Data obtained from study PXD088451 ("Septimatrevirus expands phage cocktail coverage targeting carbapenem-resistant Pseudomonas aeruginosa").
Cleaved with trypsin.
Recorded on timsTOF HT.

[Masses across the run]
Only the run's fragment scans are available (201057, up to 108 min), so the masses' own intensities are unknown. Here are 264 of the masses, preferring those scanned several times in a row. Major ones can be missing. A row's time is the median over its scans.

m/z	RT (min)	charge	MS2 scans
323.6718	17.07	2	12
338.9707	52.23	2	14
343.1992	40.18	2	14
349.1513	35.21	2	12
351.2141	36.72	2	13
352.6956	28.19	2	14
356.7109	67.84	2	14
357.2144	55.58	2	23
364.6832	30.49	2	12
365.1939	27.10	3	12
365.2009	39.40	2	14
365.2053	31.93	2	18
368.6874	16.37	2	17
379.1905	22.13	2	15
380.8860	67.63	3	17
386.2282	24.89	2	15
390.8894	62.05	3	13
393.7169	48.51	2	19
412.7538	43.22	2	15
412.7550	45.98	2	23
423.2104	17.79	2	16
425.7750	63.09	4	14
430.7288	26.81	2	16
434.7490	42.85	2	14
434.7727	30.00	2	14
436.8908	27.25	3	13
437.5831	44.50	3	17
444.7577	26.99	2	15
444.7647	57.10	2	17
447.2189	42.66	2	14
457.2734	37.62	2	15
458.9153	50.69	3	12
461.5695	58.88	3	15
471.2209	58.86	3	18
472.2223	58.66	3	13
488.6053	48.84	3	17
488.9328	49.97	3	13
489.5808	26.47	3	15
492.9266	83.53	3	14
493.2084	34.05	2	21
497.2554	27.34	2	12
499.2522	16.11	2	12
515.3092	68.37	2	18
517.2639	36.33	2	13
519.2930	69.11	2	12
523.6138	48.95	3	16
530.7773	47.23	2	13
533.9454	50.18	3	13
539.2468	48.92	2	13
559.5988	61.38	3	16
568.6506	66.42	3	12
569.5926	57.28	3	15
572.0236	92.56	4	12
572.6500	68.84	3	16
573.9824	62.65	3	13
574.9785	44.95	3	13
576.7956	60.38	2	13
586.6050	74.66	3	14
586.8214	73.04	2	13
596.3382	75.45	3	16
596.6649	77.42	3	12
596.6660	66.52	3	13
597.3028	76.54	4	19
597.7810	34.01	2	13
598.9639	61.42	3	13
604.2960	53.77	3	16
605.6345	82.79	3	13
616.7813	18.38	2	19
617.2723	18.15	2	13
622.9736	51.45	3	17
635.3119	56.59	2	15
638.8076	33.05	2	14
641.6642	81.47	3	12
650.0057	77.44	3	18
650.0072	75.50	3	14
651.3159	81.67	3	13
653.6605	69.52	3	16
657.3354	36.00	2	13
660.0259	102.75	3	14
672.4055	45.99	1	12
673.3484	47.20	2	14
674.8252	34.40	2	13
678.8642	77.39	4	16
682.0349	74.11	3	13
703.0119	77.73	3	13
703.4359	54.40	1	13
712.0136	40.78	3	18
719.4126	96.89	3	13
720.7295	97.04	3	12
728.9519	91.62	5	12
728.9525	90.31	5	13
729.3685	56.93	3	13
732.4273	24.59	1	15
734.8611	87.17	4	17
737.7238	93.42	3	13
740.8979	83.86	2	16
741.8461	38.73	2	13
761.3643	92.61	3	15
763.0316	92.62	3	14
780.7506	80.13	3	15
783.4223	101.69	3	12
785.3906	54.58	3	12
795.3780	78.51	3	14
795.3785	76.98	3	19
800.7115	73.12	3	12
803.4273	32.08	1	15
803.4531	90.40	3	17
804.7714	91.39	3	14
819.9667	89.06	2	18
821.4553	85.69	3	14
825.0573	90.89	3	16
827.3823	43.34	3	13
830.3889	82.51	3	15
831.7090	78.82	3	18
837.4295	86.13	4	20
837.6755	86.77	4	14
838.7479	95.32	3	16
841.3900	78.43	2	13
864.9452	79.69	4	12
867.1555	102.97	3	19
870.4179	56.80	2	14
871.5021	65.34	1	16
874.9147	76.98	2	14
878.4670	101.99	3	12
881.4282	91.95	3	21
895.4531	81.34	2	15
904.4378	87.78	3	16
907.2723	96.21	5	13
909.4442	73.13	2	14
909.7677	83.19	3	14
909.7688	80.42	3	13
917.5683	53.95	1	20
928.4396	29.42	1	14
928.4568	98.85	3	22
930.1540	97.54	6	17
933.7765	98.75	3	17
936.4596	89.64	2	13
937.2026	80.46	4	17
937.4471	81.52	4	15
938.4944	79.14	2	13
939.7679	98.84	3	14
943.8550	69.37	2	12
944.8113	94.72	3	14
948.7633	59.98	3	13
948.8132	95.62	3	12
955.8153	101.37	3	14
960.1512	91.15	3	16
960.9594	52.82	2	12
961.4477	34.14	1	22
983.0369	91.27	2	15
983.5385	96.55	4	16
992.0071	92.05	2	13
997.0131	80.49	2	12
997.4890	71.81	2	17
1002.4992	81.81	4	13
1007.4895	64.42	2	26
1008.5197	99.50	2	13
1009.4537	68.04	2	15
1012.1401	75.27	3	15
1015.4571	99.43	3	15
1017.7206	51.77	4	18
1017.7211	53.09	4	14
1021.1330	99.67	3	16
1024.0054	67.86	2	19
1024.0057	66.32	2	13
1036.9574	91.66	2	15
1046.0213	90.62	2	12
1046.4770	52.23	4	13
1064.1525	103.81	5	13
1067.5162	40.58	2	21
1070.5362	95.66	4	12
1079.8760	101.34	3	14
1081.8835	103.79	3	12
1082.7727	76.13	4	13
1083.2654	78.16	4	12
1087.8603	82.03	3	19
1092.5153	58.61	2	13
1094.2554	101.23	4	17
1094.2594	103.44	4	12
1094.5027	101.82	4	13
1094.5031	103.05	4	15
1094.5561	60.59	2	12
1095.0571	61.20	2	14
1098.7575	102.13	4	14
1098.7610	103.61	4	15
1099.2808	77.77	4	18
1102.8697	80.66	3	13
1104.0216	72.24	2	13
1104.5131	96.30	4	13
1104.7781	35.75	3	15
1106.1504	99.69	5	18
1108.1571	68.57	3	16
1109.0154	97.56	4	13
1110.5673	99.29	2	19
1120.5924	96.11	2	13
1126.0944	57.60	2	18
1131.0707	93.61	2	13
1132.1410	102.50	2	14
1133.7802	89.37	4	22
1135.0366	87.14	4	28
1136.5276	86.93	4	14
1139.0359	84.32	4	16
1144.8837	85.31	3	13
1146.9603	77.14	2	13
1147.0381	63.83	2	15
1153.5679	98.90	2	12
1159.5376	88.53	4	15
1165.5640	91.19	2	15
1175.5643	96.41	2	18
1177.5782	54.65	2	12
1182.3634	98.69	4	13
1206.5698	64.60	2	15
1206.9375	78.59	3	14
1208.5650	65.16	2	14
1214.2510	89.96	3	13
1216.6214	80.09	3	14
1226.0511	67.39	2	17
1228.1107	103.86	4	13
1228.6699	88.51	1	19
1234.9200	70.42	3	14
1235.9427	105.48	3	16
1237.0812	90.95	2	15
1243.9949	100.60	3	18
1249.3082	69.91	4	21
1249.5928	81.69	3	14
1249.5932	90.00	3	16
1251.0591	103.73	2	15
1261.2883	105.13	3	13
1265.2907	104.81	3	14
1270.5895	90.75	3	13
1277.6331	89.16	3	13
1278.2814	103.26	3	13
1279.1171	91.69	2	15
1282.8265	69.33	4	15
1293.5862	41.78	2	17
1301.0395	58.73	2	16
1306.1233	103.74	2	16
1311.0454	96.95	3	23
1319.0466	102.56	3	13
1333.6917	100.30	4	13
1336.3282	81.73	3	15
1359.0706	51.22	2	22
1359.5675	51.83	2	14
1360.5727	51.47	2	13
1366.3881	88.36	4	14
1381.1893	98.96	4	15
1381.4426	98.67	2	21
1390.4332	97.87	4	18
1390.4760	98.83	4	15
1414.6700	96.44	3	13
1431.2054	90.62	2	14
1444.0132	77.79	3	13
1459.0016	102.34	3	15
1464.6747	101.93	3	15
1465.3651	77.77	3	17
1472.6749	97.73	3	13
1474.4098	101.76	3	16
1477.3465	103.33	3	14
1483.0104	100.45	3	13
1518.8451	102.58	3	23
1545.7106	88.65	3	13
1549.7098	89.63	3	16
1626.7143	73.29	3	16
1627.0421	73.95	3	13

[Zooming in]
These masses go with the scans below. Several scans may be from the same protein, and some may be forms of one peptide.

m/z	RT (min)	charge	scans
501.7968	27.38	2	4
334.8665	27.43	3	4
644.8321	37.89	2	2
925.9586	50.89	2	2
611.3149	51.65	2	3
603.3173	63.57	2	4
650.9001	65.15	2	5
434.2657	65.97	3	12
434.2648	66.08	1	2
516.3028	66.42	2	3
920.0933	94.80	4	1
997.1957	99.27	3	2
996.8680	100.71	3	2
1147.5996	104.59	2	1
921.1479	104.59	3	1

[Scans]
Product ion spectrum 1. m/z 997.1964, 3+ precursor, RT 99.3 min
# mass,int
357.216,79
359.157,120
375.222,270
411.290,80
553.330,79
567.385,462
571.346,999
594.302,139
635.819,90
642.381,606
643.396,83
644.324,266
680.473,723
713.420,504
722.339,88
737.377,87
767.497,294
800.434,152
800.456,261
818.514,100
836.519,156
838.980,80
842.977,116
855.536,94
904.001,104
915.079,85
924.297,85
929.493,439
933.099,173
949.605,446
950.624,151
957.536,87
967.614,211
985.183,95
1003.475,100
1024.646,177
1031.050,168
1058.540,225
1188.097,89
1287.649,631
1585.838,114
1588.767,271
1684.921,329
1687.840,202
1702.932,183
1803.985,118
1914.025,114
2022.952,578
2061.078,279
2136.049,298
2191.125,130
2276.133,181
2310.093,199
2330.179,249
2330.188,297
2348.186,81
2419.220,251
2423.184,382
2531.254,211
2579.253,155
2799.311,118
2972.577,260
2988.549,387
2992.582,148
Labelled peaks:
357.216  y(7)++
359.157  internal-TQE
375.222  y(3)
411.290  b(4)
553.330  y(5)-H2O
567.385  b(6)
571.346  y(5)
635.819  y(12)-NH3++
642.381  y(6)
644.324  y(12)++
680.473  b(7)
713.420  y(7)
737.377  y(14)++
767.497  b(8)
800.456  y(8)
836.519  b(9)-H2O
929.493  y(9)
949.605  b(10)-H2O
967.614  b(10)
1003.475  y(19)-NH3++
1024.646  b(11)
1058.540  y(10)
1287.649  y(12)
1585.838  b(16)-H2O
1588.767  y(15)
1684.921  b(17)-H2O
1687.840  y(16)
1702.932  b(17)
1803.985  b(18)
1914.025  b(19)-H2O
2022.952  y(19)
2061.078  b(20)
2136.049  y(20)
2310.093  y(22)
2330.179  b(23)-H2O
2348.186  b(23)
2419.220  b(24)
2423.184  y(23)
2579.253  y(25)
Potential peptides:
- ALLIGVLSSLGN(deam)YVDSVTQEESAAPVEVK, 0.95
Source protein: Phage protein (A0A6M4B7L5, Pseudomonas phage Epa15)

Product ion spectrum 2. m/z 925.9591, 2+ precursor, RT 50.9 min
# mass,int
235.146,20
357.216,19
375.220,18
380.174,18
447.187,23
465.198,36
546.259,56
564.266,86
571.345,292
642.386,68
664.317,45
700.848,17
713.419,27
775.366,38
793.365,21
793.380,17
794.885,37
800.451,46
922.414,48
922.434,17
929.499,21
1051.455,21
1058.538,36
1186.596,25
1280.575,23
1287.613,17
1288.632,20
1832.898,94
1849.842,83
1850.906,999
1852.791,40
Compared with scan 1, this peptide measures about 1138.66 Da lighter. Recurring here: scan 1's y(3), y(5), y(6), y(7), y(8), y(9) and y(10). Shifted by that mass: scan 1's b(17) to 564.266 (b(5) here), b(20) to 922.414 (b(8) here), b(24) to 1280.575 (b(12) here).
Labelled peaks:
235.146  a(2)
357.216  y(3)-H2O
375.220  y(3)
447.187  b(4)-H2O
465.198  b(4)
546.259  b(5)-H2O
564.266  b(5)
571.345  y(5)
642.386  y(6)
713.419  y(7)
775.366  b(7)-H2O
793.380  b(7)
794.885  y(15)++
800.451  y(8)
922.414  b(8)
929.499  y(9)
1051.455  b(9)
1058.538  y(10)
1186.596  y(11)
1280.575  b(12)
1850.906  precursor
Potential peptides:
- YVDSVTQEESAAPVEVK, 0.99
Source protein: Phage protein (A0A6M4B7L5, Pseudomonas phage Epa15)

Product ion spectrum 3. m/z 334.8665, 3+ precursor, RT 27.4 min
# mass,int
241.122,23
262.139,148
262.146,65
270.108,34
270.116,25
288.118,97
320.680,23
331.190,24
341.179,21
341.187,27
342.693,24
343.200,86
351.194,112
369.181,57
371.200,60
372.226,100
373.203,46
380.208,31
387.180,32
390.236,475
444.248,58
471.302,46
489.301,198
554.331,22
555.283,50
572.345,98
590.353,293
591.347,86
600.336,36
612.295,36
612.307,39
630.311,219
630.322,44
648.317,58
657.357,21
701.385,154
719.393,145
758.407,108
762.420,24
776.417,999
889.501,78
Labelled peaks:
262.139  y(2)
270.108  internal-GET-H2O
288.118  internal-GET
343.200  internal-VKD
351.194  y(6)-H2O++
372.226  y(3)-H2O
390.236  y(3)
444.248  internal-TVKD
489.301  y(4)
572.345  y(5)-H2O
590.353  y(5)
701.385  y(6)-H2O
719.393  y(6)
758.407  y(7)-H2O
776.417  y(7)
889.501  y(8)
Potential peptides:
- IIGETVKDK, 0.99
Source protein: Phage protein (A0A6M4B7L5, Pseudomonas phage Epa15)

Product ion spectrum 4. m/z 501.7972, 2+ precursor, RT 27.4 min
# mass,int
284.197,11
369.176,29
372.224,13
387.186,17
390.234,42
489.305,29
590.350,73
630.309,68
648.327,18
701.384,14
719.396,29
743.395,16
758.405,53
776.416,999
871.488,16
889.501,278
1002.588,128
The same neutral mass as scan 3, at another charge and at about the same time. Recurring here: scan 3's y(3), y(4), y(5), y(6), y(7) and y(8).
Labelled peaks:
284.197  b(3)
372.224  y(3)-H2O
387.186  internal-GETV
390.234  y(3)
489.305  y(4)
590.350  y(5)
701.384  y(6)-H2O
719.396  y(6)
758.405  y(7)-H2O
776.416  y(7)
871.488  y(8)-H2O
889.501  y(8)
1002.588  precursor
Potential peptides:
- IIGETVKDK, 0.99
Source protein: Phage protein (A0A6M4B7L5, Pseudomonas phage Epa15)

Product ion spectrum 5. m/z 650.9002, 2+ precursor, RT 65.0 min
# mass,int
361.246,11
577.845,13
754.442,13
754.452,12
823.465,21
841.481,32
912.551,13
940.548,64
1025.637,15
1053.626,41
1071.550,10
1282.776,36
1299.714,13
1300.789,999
Labelled peaks:
361.246  y(3)
577.845  b(10)++
754.442  b(6)
823.465  b(7)-H2O
841.481  b(7)
912.551  a(8)
940.548  b(8)
1025.637  a(9)
1053.626  b(9)
1300.789  precursor
Potential peptides:
- LREELISVLTK, 0.99
Source protein: Phage protein (A0A6M4B7L5, Pseudomonas phage Epa15)

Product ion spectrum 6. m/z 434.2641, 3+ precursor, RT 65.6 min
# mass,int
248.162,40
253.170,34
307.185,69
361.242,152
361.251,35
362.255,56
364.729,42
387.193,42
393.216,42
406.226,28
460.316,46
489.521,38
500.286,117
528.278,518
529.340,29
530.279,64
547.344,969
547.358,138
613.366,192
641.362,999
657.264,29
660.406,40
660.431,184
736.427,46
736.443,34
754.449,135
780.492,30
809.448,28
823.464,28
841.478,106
The same neutral mass as scan 5, at another charge. The peaks in common include that scan's b(6), b(7) and y(3).
Labelled peaks:
248.162  y(2)
253.170  b(2)-NH3
361.242  y(3)
460.316  y(4)
500.286  a(4)
528.278  b(4)
529.340  y(5)-H2O
547.344  y(5)
613.366  a(5)
641.362  b(5)
660.431  y(6)
736.443  b(6)-H2O
754.449  b(6)
823.464  b(7)-H2O
841.478  b(7)
Potential peptides:
- LREELISVLTK, 0.90
Source protein: Phage protein (A0A6M4B7L5, Pseudomonas phage Epa15)

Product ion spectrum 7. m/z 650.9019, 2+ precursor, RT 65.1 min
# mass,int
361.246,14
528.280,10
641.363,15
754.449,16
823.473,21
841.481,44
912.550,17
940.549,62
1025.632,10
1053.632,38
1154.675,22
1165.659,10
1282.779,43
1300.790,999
Same precursor as scan 5 and at about the same time. Shared peaks include that scan's b(6), b(7), b(8), b(9) and y(3).
Labelled peaks:
361.246  y(3)
528.280  b(4)
641.363  b(5)
754.449  b(6)
823.473  b(7)-H2O
841.481  b(7)
912.550  a(8)
940.549  b(8)
1025.632  a(9)
1053.632  b(9)
1154.675  b(10)
1300.790  precursor
Potential peptides:
- LREELISVLTK, 0.99
Source protein: Phage protein (A0A6M4B7L5, Pseudomonas phage Epa15)

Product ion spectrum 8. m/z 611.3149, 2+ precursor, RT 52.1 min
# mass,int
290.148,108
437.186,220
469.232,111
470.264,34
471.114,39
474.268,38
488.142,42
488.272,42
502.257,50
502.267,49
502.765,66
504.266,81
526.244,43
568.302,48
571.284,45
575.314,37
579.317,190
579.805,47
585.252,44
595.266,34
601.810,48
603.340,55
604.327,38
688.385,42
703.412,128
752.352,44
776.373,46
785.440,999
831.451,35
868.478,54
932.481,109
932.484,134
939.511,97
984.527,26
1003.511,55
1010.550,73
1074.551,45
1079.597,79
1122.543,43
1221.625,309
Labelled peaks:
290.148  b(3)
437.186  b(4)
469.232  internal-PIEE
470.264  y(9)-CH4SO++
502.257  y(9)++
568.302  internal-PIEEV
575.314  y(5)
579.317  precursor-CH4SO++
688.385  y(6)
776.373  b(7)
785.440  y(7)
868.478  y(8)-CH4SO
932.481  y(8)
939.511  y(9)-CH4SO
1003.511  y(9)
1010.550  y(10)-CH4SO
1074.551  y(10)
1221.625  precursor
Potential peptides:
- FAAM(ox)PIEEVAK, 0.99

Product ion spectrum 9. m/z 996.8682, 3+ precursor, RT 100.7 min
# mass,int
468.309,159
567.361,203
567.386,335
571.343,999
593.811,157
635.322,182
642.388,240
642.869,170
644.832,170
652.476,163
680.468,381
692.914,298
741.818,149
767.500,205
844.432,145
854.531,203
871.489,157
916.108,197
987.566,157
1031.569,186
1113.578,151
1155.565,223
Relative to scan 1, the neutral mass is about 0.98 Da lighter. Shared peaks include that scan's b(6), b(7), b(8), y(5) and y(6).
Labelled peaks:
468.309  b(5)
567.386  b(6)
571.343  y(5)
635.322  y(12)-H2O++
642.388  y(6)
652.476  a(7)
680.468  b(7)
767.500  b(8)
844.432  y(16)++
854.531  b(9)
Potential peptides:
- ALLIGVLSSLGNYVDSVTQEESAAPVEVK, 0.90
Source protein: Phage protein (A0A6M4B7L5, Pseudomonas phage Epa15)

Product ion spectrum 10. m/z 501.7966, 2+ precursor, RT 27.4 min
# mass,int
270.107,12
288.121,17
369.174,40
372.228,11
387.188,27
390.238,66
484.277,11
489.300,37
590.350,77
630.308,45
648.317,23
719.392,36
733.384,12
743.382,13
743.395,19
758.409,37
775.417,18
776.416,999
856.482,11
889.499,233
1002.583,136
Same neutral mass as scan 3, at another charge and at about the same time. Shared peaks include that scan's y(3), y(4), y(5), y(6), y(7) and y(8).
Labelled peaks:
270.107  internal-GET-H2O
288.121  internal-GET
372.228  y(3)-H2O
387.188  internal-GETV
390.238  y(3)
489.300  y(4)
590.350  y(5)
719.392  y(6)
758.409  y(7)-H2O
776.416  y(7)
856.482  b(8)
889.499  y(8)
1002.583  precursor
Potential peptides:
- IIGETVKDK, 0.99
Source protein: Phage protein (A0A6M4B7L5, Pseudomonas phage Epa15)

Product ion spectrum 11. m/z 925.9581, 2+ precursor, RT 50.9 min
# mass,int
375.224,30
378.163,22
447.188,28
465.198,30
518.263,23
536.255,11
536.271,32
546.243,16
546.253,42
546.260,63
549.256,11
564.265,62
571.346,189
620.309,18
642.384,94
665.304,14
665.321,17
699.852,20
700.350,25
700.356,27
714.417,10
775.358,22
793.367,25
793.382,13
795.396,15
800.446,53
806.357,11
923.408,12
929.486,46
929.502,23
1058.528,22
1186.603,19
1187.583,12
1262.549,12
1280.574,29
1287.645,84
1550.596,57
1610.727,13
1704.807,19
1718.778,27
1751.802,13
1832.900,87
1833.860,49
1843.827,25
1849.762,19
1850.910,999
Same precursor as scan 2 and at about the same time. The peaks in common include scan 2's b(12), y(3), y(5), y(6), y(8), y(9), y(10) and y(11).
Labelled peaks:
375.224  y(3)
378.163  b(3)
447.188  b(4)-H2O
465.198  b(4)
536.271  a(5)
546.253  b(5)-H2O
564.265  b(5)
571.346  y(5)
642.384  y(6)
665.321  b(6)
775.358  b(7)-H2O
793.367  b(7)
800.446  y(8)
929.486  y(9)
1058.528  y(10)
1186.603  y(11)
1262.549  b(12)-H2O
1280.574  b(12)
1287.645  y(12)
1704.807  b(16)
1850.910  precursor
Potential peptides:
- YVDSVTQEESAAPVEVK, 0.99
Source protein: Phage protein (A0A6M4B7L5, Pseudomonas phage Epa15)

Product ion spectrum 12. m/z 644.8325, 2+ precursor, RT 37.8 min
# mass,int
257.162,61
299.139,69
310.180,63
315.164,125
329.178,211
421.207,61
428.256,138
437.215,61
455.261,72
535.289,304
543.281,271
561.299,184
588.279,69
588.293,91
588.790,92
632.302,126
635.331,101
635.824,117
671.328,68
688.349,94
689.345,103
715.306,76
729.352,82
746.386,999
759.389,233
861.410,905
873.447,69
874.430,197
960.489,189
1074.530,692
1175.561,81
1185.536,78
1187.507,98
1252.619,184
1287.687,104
Labelled peaks:
310.180  y(2)
329.178  b(3)
421.207  y(3)-NH3
428.256  b(4)
437.215  internal-PNPQ
535.289  y(4)
543.281  b(5)
588.293  y(10)++
588.790  y(10)++ isotope
632.302  y(5)-NH3
635.824  precursor-H2O++
729.352  y(6)-NH3
746.386  y(6)
861.410  y(7)
960.489  y(8)
1074.530  y(9)
1175.561  y(10)
Potential peptides:
- ITNVDPNPQYK, 0.99

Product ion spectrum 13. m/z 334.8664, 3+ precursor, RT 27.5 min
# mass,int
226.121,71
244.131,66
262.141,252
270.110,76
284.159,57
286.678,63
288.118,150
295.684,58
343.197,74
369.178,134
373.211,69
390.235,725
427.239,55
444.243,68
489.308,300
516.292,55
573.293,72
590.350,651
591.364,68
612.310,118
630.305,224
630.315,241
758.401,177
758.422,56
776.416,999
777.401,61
The same precursor as scan 3 and at about the same time. Shared peaks include scan 3's y(2), y(3), y(4), y(5) and y(7).
Labelled peaks:
244.131  y(2)-H2O
262.141  y(2)
270.110  internal-GET-H2O
286.678  y(5)-H2O++
288.118  internal-GET
295.684  y(5)++
343.197  internal-VKD
373.211  y(3)-NH3
390.235  y(3)
444.243  internal-TVKD
489.308  y(4)
590.350  y(5)
758.401  y(7)-H2O
776.416  y(7)
Potential peptides:
- IIGETVKDK, 0.99
Source protein: Phage protein (A0A6M4B7L5, Pseudomonas phage Epa15)

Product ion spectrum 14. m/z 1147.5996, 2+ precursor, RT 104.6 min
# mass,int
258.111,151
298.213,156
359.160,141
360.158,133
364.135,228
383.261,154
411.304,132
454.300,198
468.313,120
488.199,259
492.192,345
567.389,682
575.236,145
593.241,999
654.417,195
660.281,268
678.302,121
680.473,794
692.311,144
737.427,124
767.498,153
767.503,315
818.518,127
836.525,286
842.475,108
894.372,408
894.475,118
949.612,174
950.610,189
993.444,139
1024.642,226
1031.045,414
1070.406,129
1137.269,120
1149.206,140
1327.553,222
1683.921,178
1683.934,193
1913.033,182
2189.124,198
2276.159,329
Compared with scan 9, the neutral mass is about 694.40 Da lighter. The peaks in common include scan 9's b(5), b(6), b(7) and b(8).
Labelled peaks:
258.111  internal-QE
298.213  b(3)
364.135  y(3)
411.304  b(4)
468.313  b(5)
488.199  internal-TQEE
492.192  y(4)
567.389  b(6)
575.236  y(5)-H2O
593.241  y(5)
680.473  b(7)
692.311  y(6)
767.503  b(8)
836.525  b(9)-H2O
894.372  y(8)
949.612  b(10)-H2O
950.610  b(10)-H2O isotope
993.444  y(9)
1024.642  b(11)
1327.553  y(12)
1683.934  b(17)-H2O
1913.033  b(19)-H2O
2189.124  b(21)
Potential peptides:
- ALLIGVLSSLGNYVDSVTQEES, 0.99
Source protein: Phage protein (A0A6M4B7L5, Pseudomonas phage Epa15)

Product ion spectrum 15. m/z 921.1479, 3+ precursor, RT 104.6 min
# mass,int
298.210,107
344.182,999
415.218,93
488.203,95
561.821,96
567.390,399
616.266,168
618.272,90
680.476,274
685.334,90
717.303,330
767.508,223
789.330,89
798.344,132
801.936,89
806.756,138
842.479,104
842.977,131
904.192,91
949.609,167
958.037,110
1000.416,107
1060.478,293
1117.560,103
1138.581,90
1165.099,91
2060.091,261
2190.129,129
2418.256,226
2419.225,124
Relative to scan 9, this peptide measures about 227.16 Da lighter. The peaks in common include that scan's b(6), b(7) and b(8). Moved by the same mass: scan 9's y(5) to 344.182 (y(3) here), y(6) to 415.218 (y(4) here).
Labelled peaks:
298.210  b(3)
344.182  y(3)
415.218  y(4)
488.203  internal-TQEE
567.390  b(6)
680.476  b(7)
767.508  b(8)
949.609  b(10)-H2O
1060.478  y(10)
2060.091  b(20)
2418.256  b(24)
Potential peptides:
- ALLIGVLSSLGNYVDSVTQEESAAPVE, 0.90
Source protein: Phage protein (A0A6M4B7L5, Pseudomonas phage Epa15)

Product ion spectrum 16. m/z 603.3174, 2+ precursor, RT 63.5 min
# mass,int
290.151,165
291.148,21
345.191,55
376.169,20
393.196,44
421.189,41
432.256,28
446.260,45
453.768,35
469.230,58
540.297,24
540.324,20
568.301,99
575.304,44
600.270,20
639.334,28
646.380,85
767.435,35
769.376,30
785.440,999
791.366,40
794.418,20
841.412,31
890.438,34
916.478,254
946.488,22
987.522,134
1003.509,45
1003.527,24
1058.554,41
Against scan 8, this peptide measures about 15.99 Da lighter. Recurring here: that scan's b(3), y(5) and y(7). Moved by the same mass: scan 8's b(4) to 421.189, y(8) to 916.478, y(9) to 987.522, y(10) to 1058.554.
Labelled peaks:
290.151  b(3)
393.196  a(4)
421.189  b(4)
446.260  y(4)
469.230  internal-PIEE
568.301  internal-PIEEV
575.304  y(5)
639.334  internal-PIEEVA
767.435  y(7)-H2O
785.440  y(7)
916.478  y(8)
987.522  y(9)
1058.554  y(10)
Potential peptides:
- FAAMPIEEVAK, 0.99

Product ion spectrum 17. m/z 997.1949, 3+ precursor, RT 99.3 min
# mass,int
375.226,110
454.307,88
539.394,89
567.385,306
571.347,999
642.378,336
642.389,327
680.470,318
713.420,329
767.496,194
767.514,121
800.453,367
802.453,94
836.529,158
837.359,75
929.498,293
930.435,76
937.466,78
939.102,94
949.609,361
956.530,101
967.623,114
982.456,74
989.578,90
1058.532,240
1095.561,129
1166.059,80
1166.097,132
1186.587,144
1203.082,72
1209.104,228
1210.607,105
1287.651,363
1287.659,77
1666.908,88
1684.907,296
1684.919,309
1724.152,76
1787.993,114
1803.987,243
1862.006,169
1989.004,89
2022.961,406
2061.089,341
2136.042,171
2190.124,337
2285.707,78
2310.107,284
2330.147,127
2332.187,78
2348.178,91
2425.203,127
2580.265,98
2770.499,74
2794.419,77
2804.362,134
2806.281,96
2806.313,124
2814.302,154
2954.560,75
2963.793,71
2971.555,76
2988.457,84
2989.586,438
The same precursor as scan 1 and at about the same time. The peaks in common include that scan's y(7), y(8), y(9), y(10), y(12), y(19), y(20) and y(22).
Labelled peaks:
375.226  y(3)
539.394  a(6)
567.385  b(6)
571.347  y(5)
642.378  y(6)
680.470  b(7)
713.420  y(7)
767.496  b(8)
800.453  y(8)
836.529  b(9)-H2O
929.498  y(9)
949.609  b(10)-H2O
967.623  b(10)
1058.532  y(10)
1186.587  y(11)
1203.082  y(23)-H2O++
1287.651  y(12)
1684.919  b(17)-H2O
1803.987  b(18)
2022.961  y(19)
2061.089  b(20)
2136.042  y(20)
2190.124  b(21)
2310.107  y(22)
2330.147  b(23)-H2O
2348.178  b(23)
2989.586  precursor
Potential peptides:
- ALLIGVLSSLGN(deam)YVDSVTQEESAAPVEVK, 0.90
Source protein: Phage protein (A0A6M4B7L5, Pseudomonas phage Epa15)

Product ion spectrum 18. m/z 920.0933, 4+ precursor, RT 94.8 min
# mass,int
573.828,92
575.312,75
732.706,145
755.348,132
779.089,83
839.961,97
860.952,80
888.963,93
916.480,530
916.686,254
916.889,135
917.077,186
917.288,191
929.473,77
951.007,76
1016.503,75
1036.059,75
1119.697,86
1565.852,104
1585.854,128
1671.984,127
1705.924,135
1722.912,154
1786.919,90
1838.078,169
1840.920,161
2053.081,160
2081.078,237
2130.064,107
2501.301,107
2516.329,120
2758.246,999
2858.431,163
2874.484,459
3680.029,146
Labelled peaks: no assignments
Potential peptides: not identified

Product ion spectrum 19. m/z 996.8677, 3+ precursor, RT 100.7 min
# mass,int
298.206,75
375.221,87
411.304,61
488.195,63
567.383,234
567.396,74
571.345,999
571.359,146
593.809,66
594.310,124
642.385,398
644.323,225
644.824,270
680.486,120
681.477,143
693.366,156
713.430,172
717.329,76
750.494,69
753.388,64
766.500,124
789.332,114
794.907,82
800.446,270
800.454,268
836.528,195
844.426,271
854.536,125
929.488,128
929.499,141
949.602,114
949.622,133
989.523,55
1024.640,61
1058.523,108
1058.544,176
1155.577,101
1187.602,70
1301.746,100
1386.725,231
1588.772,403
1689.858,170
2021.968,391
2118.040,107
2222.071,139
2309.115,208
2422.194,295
Same precursor as scan 9 and at about the same time. Recurring here: that scan's b(6), b(9), y(5), y(6) and y(16)++.
Labelled peaks:
375.221  y(3)
411.304  b(4)
567.383  b(6)
571.345  y(5)
593.809  y(11)++
642.385  y(6)
644.323  y(12)++
644.824  y(12)++ isotope
713.430  y(7)
800.454  y(8)
836.528  b(9)-H2O
844.426  y(16)++
854.536  b(9)
929.499  y(9)
949.602  b(10)-H2O
1024.640  b(11)
1058.544  y(10)
1301.746  b(13)
1386.725  y(13)
1588.772  y(15)
2021.968  y(19)
2118.040  y(20)-NH3
2222.071  y(21)
2309.115  y(22)
2422.194  y(23)
Potential peptides:
- ALLIGVLSSLGNYVDSVTQEESAAPVEVK, 0.99
Source protein: Phage protein (A0A6M4B7L5, Pseudomonas phage Epa15)

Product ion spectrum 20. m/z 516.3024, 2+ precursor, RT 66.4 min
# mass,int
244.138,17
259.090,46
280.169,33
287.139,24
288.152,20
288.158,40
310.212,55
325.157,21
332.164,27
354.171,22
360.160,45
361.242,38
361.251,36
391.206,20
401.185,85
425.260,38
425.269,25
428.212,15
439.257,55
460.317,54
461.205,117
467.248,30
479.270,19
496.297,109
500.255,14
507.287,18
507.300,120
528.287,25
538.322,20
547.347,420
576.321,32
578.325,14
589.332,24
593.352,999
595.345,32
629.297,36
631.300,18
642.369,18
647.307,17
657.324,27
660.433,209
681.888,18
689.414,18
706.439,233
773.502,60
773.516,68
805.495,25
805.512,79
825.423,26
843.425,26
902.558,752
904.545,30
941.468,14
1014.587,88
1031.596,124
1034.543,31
Against scan 6, this peptide measures about 269.18 Da lighter. The peaks in common include that scan's y(3), y(4), y(5) and y(6). Shifted by that mass: scan 6's b(4) to 259.090 (b(2) here).
Labelled peaks:
259.090  b(2)
354.171  b(3)-H2O
361.242  y(3)
460.317  y(4)
467.248  b(4)-H2O
507.300  precursor-H2O++
547.347  y(5)
660.433  y(6)
773.516  y(7)
902.558  y(8)
1031.596  precursor
Potential peptides:
- EELISVLTK, 0.99
Source protein: Phage protein (A0A6M4B7L5, Pseudomonas phage Epa15)
Apparently also in the isolation window: SVTMVEPVLPAHLR [z=3] - b(3) 288.158, y(3) 425.260, y(5) 593.352, b(6) 647.307, y(6) 706.439, y(7) 805.512

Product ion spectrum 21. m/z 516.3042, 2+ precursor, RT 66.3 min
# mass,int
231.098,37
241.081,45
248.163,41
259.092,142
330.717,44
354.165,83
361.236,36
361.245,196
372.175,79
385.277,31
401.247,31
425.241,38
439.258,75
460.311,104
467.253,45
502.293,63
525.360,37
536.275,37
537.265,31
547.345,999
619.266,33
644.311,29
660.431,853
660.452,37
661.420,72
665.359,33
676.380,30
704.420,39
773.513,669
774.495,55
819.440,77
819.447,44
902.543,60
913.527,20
Same precursor as scan 20 and at about the same time. Recurring here: scan 20's b(2), y(3), y(4), y(5), y(6), y(7) and y(8).
Labelled peaks:
231.098  a(2)
241.081  b(2)-H2O
248.163  y(2)
259.092  b(2)
330.717  y(6)++
354.165  b(3)-H2O
361.245  y(3)
372.175  b(3)
460.311  y(4)
467.253  b(4)-H2O
547.345  y(5)
660.431  y(6)
773.513  y(7)
902.543  y(8)
Potential peptides:
- EELISVLTK, 0.99
Source protein: Phage protein (A0A6M4B7L5, Pseudomonas phage Epa15)

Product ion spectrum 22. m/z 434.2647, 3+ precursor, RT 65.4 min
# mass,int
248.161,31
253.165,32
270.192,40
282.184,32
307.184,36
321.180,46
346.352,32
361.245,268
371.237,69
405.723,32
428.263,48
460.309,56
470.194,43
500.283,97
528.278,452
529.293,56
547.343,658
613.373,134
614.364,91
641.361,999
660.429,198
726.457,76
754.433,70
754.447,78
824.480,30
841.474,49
The same precursor as scan 6 and at about the same time. Recurring here: scan 6's b(5), b(6), b(7), y(2), y(3), y(4), y(5) and y(6).
Labelled peaks:
248.161  y(2)
253.165  b(2)-NH3
270.192  b(2)
321.180  b(5)++
361.245  y(3)
371.237  a(3)
428.263  precursor-H2O+++
460.309  y(4)
500.283  a(4)
528.278  b(4)
547.343  y(5)
641.361  b(5)
660.429  y(6)
754.447  b(6)
841.474  b(7)
Potential peptides:
- LREELISVLTK, 0.99
Source protein: Phage protein (A0A6M4B7L5, Pseudomonas phage Epa15)

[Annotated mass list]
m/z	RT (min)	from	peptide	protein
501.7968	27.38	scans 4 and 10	IIGETVKDK	Phage protein (A0A6M4B7L5)
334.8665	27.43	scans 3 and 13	IIGETVKDK	Phage protein (A0A6M4B7L5)
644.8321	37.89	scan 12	ITNVDPNPQYK	-
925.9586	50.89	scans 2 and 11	YVDSVTQEESAAPVEVK	Phage protein (A0A6M4B7L5)
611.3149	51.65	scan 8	FAAM(ox)PIEEVAK	-
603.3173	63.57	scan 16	FAAMPIEEVAK	-
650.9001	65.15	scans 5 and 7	LREELISVLTK	Phage protein (A0A6M4B7L5)
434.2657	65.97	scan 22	LREELISVLTK	Phage protein (A0A6M4B7L5)
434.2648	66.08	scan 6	LREELISVLTK	Phage protein (A0A6M4B7L5)
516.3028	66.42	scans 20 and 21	EELISVLTK	Phage protein (A0A6M4B7L5)
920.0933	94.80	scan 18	unknown	-
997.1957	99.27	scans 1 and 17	ALLIGVLSSLGN(deam)YVDSVTQEESAAPVEVK	Phage protein (A0A6M4B7L5)
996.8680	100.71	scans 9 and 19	ALLIGVLSSLGNYVDSVTQEESAAPVEVK	Phage protein (A0A6M4B7L5)
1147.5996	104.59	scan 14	ALLIGVLSSLGNYVDSVTQEES	Phage protein (A0A6M4B7L5)
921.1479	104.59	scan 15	ALLIGVLSSLGNYVDSVTQEESAAPVE	Phage protein (A0A6M4B7L5)

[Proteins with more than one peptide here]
- Scans 1, 2, 3, 4, 5, 6, 7, 9, 10, 11, 13, 14, 15, 17, 19, 20, 21 and 22: 7 peptides of Phage protein (A0A6M4B7L5, Pseudomonas phage Epa15). These scans cover residues 18-37 and 41-69 of its 83 residues.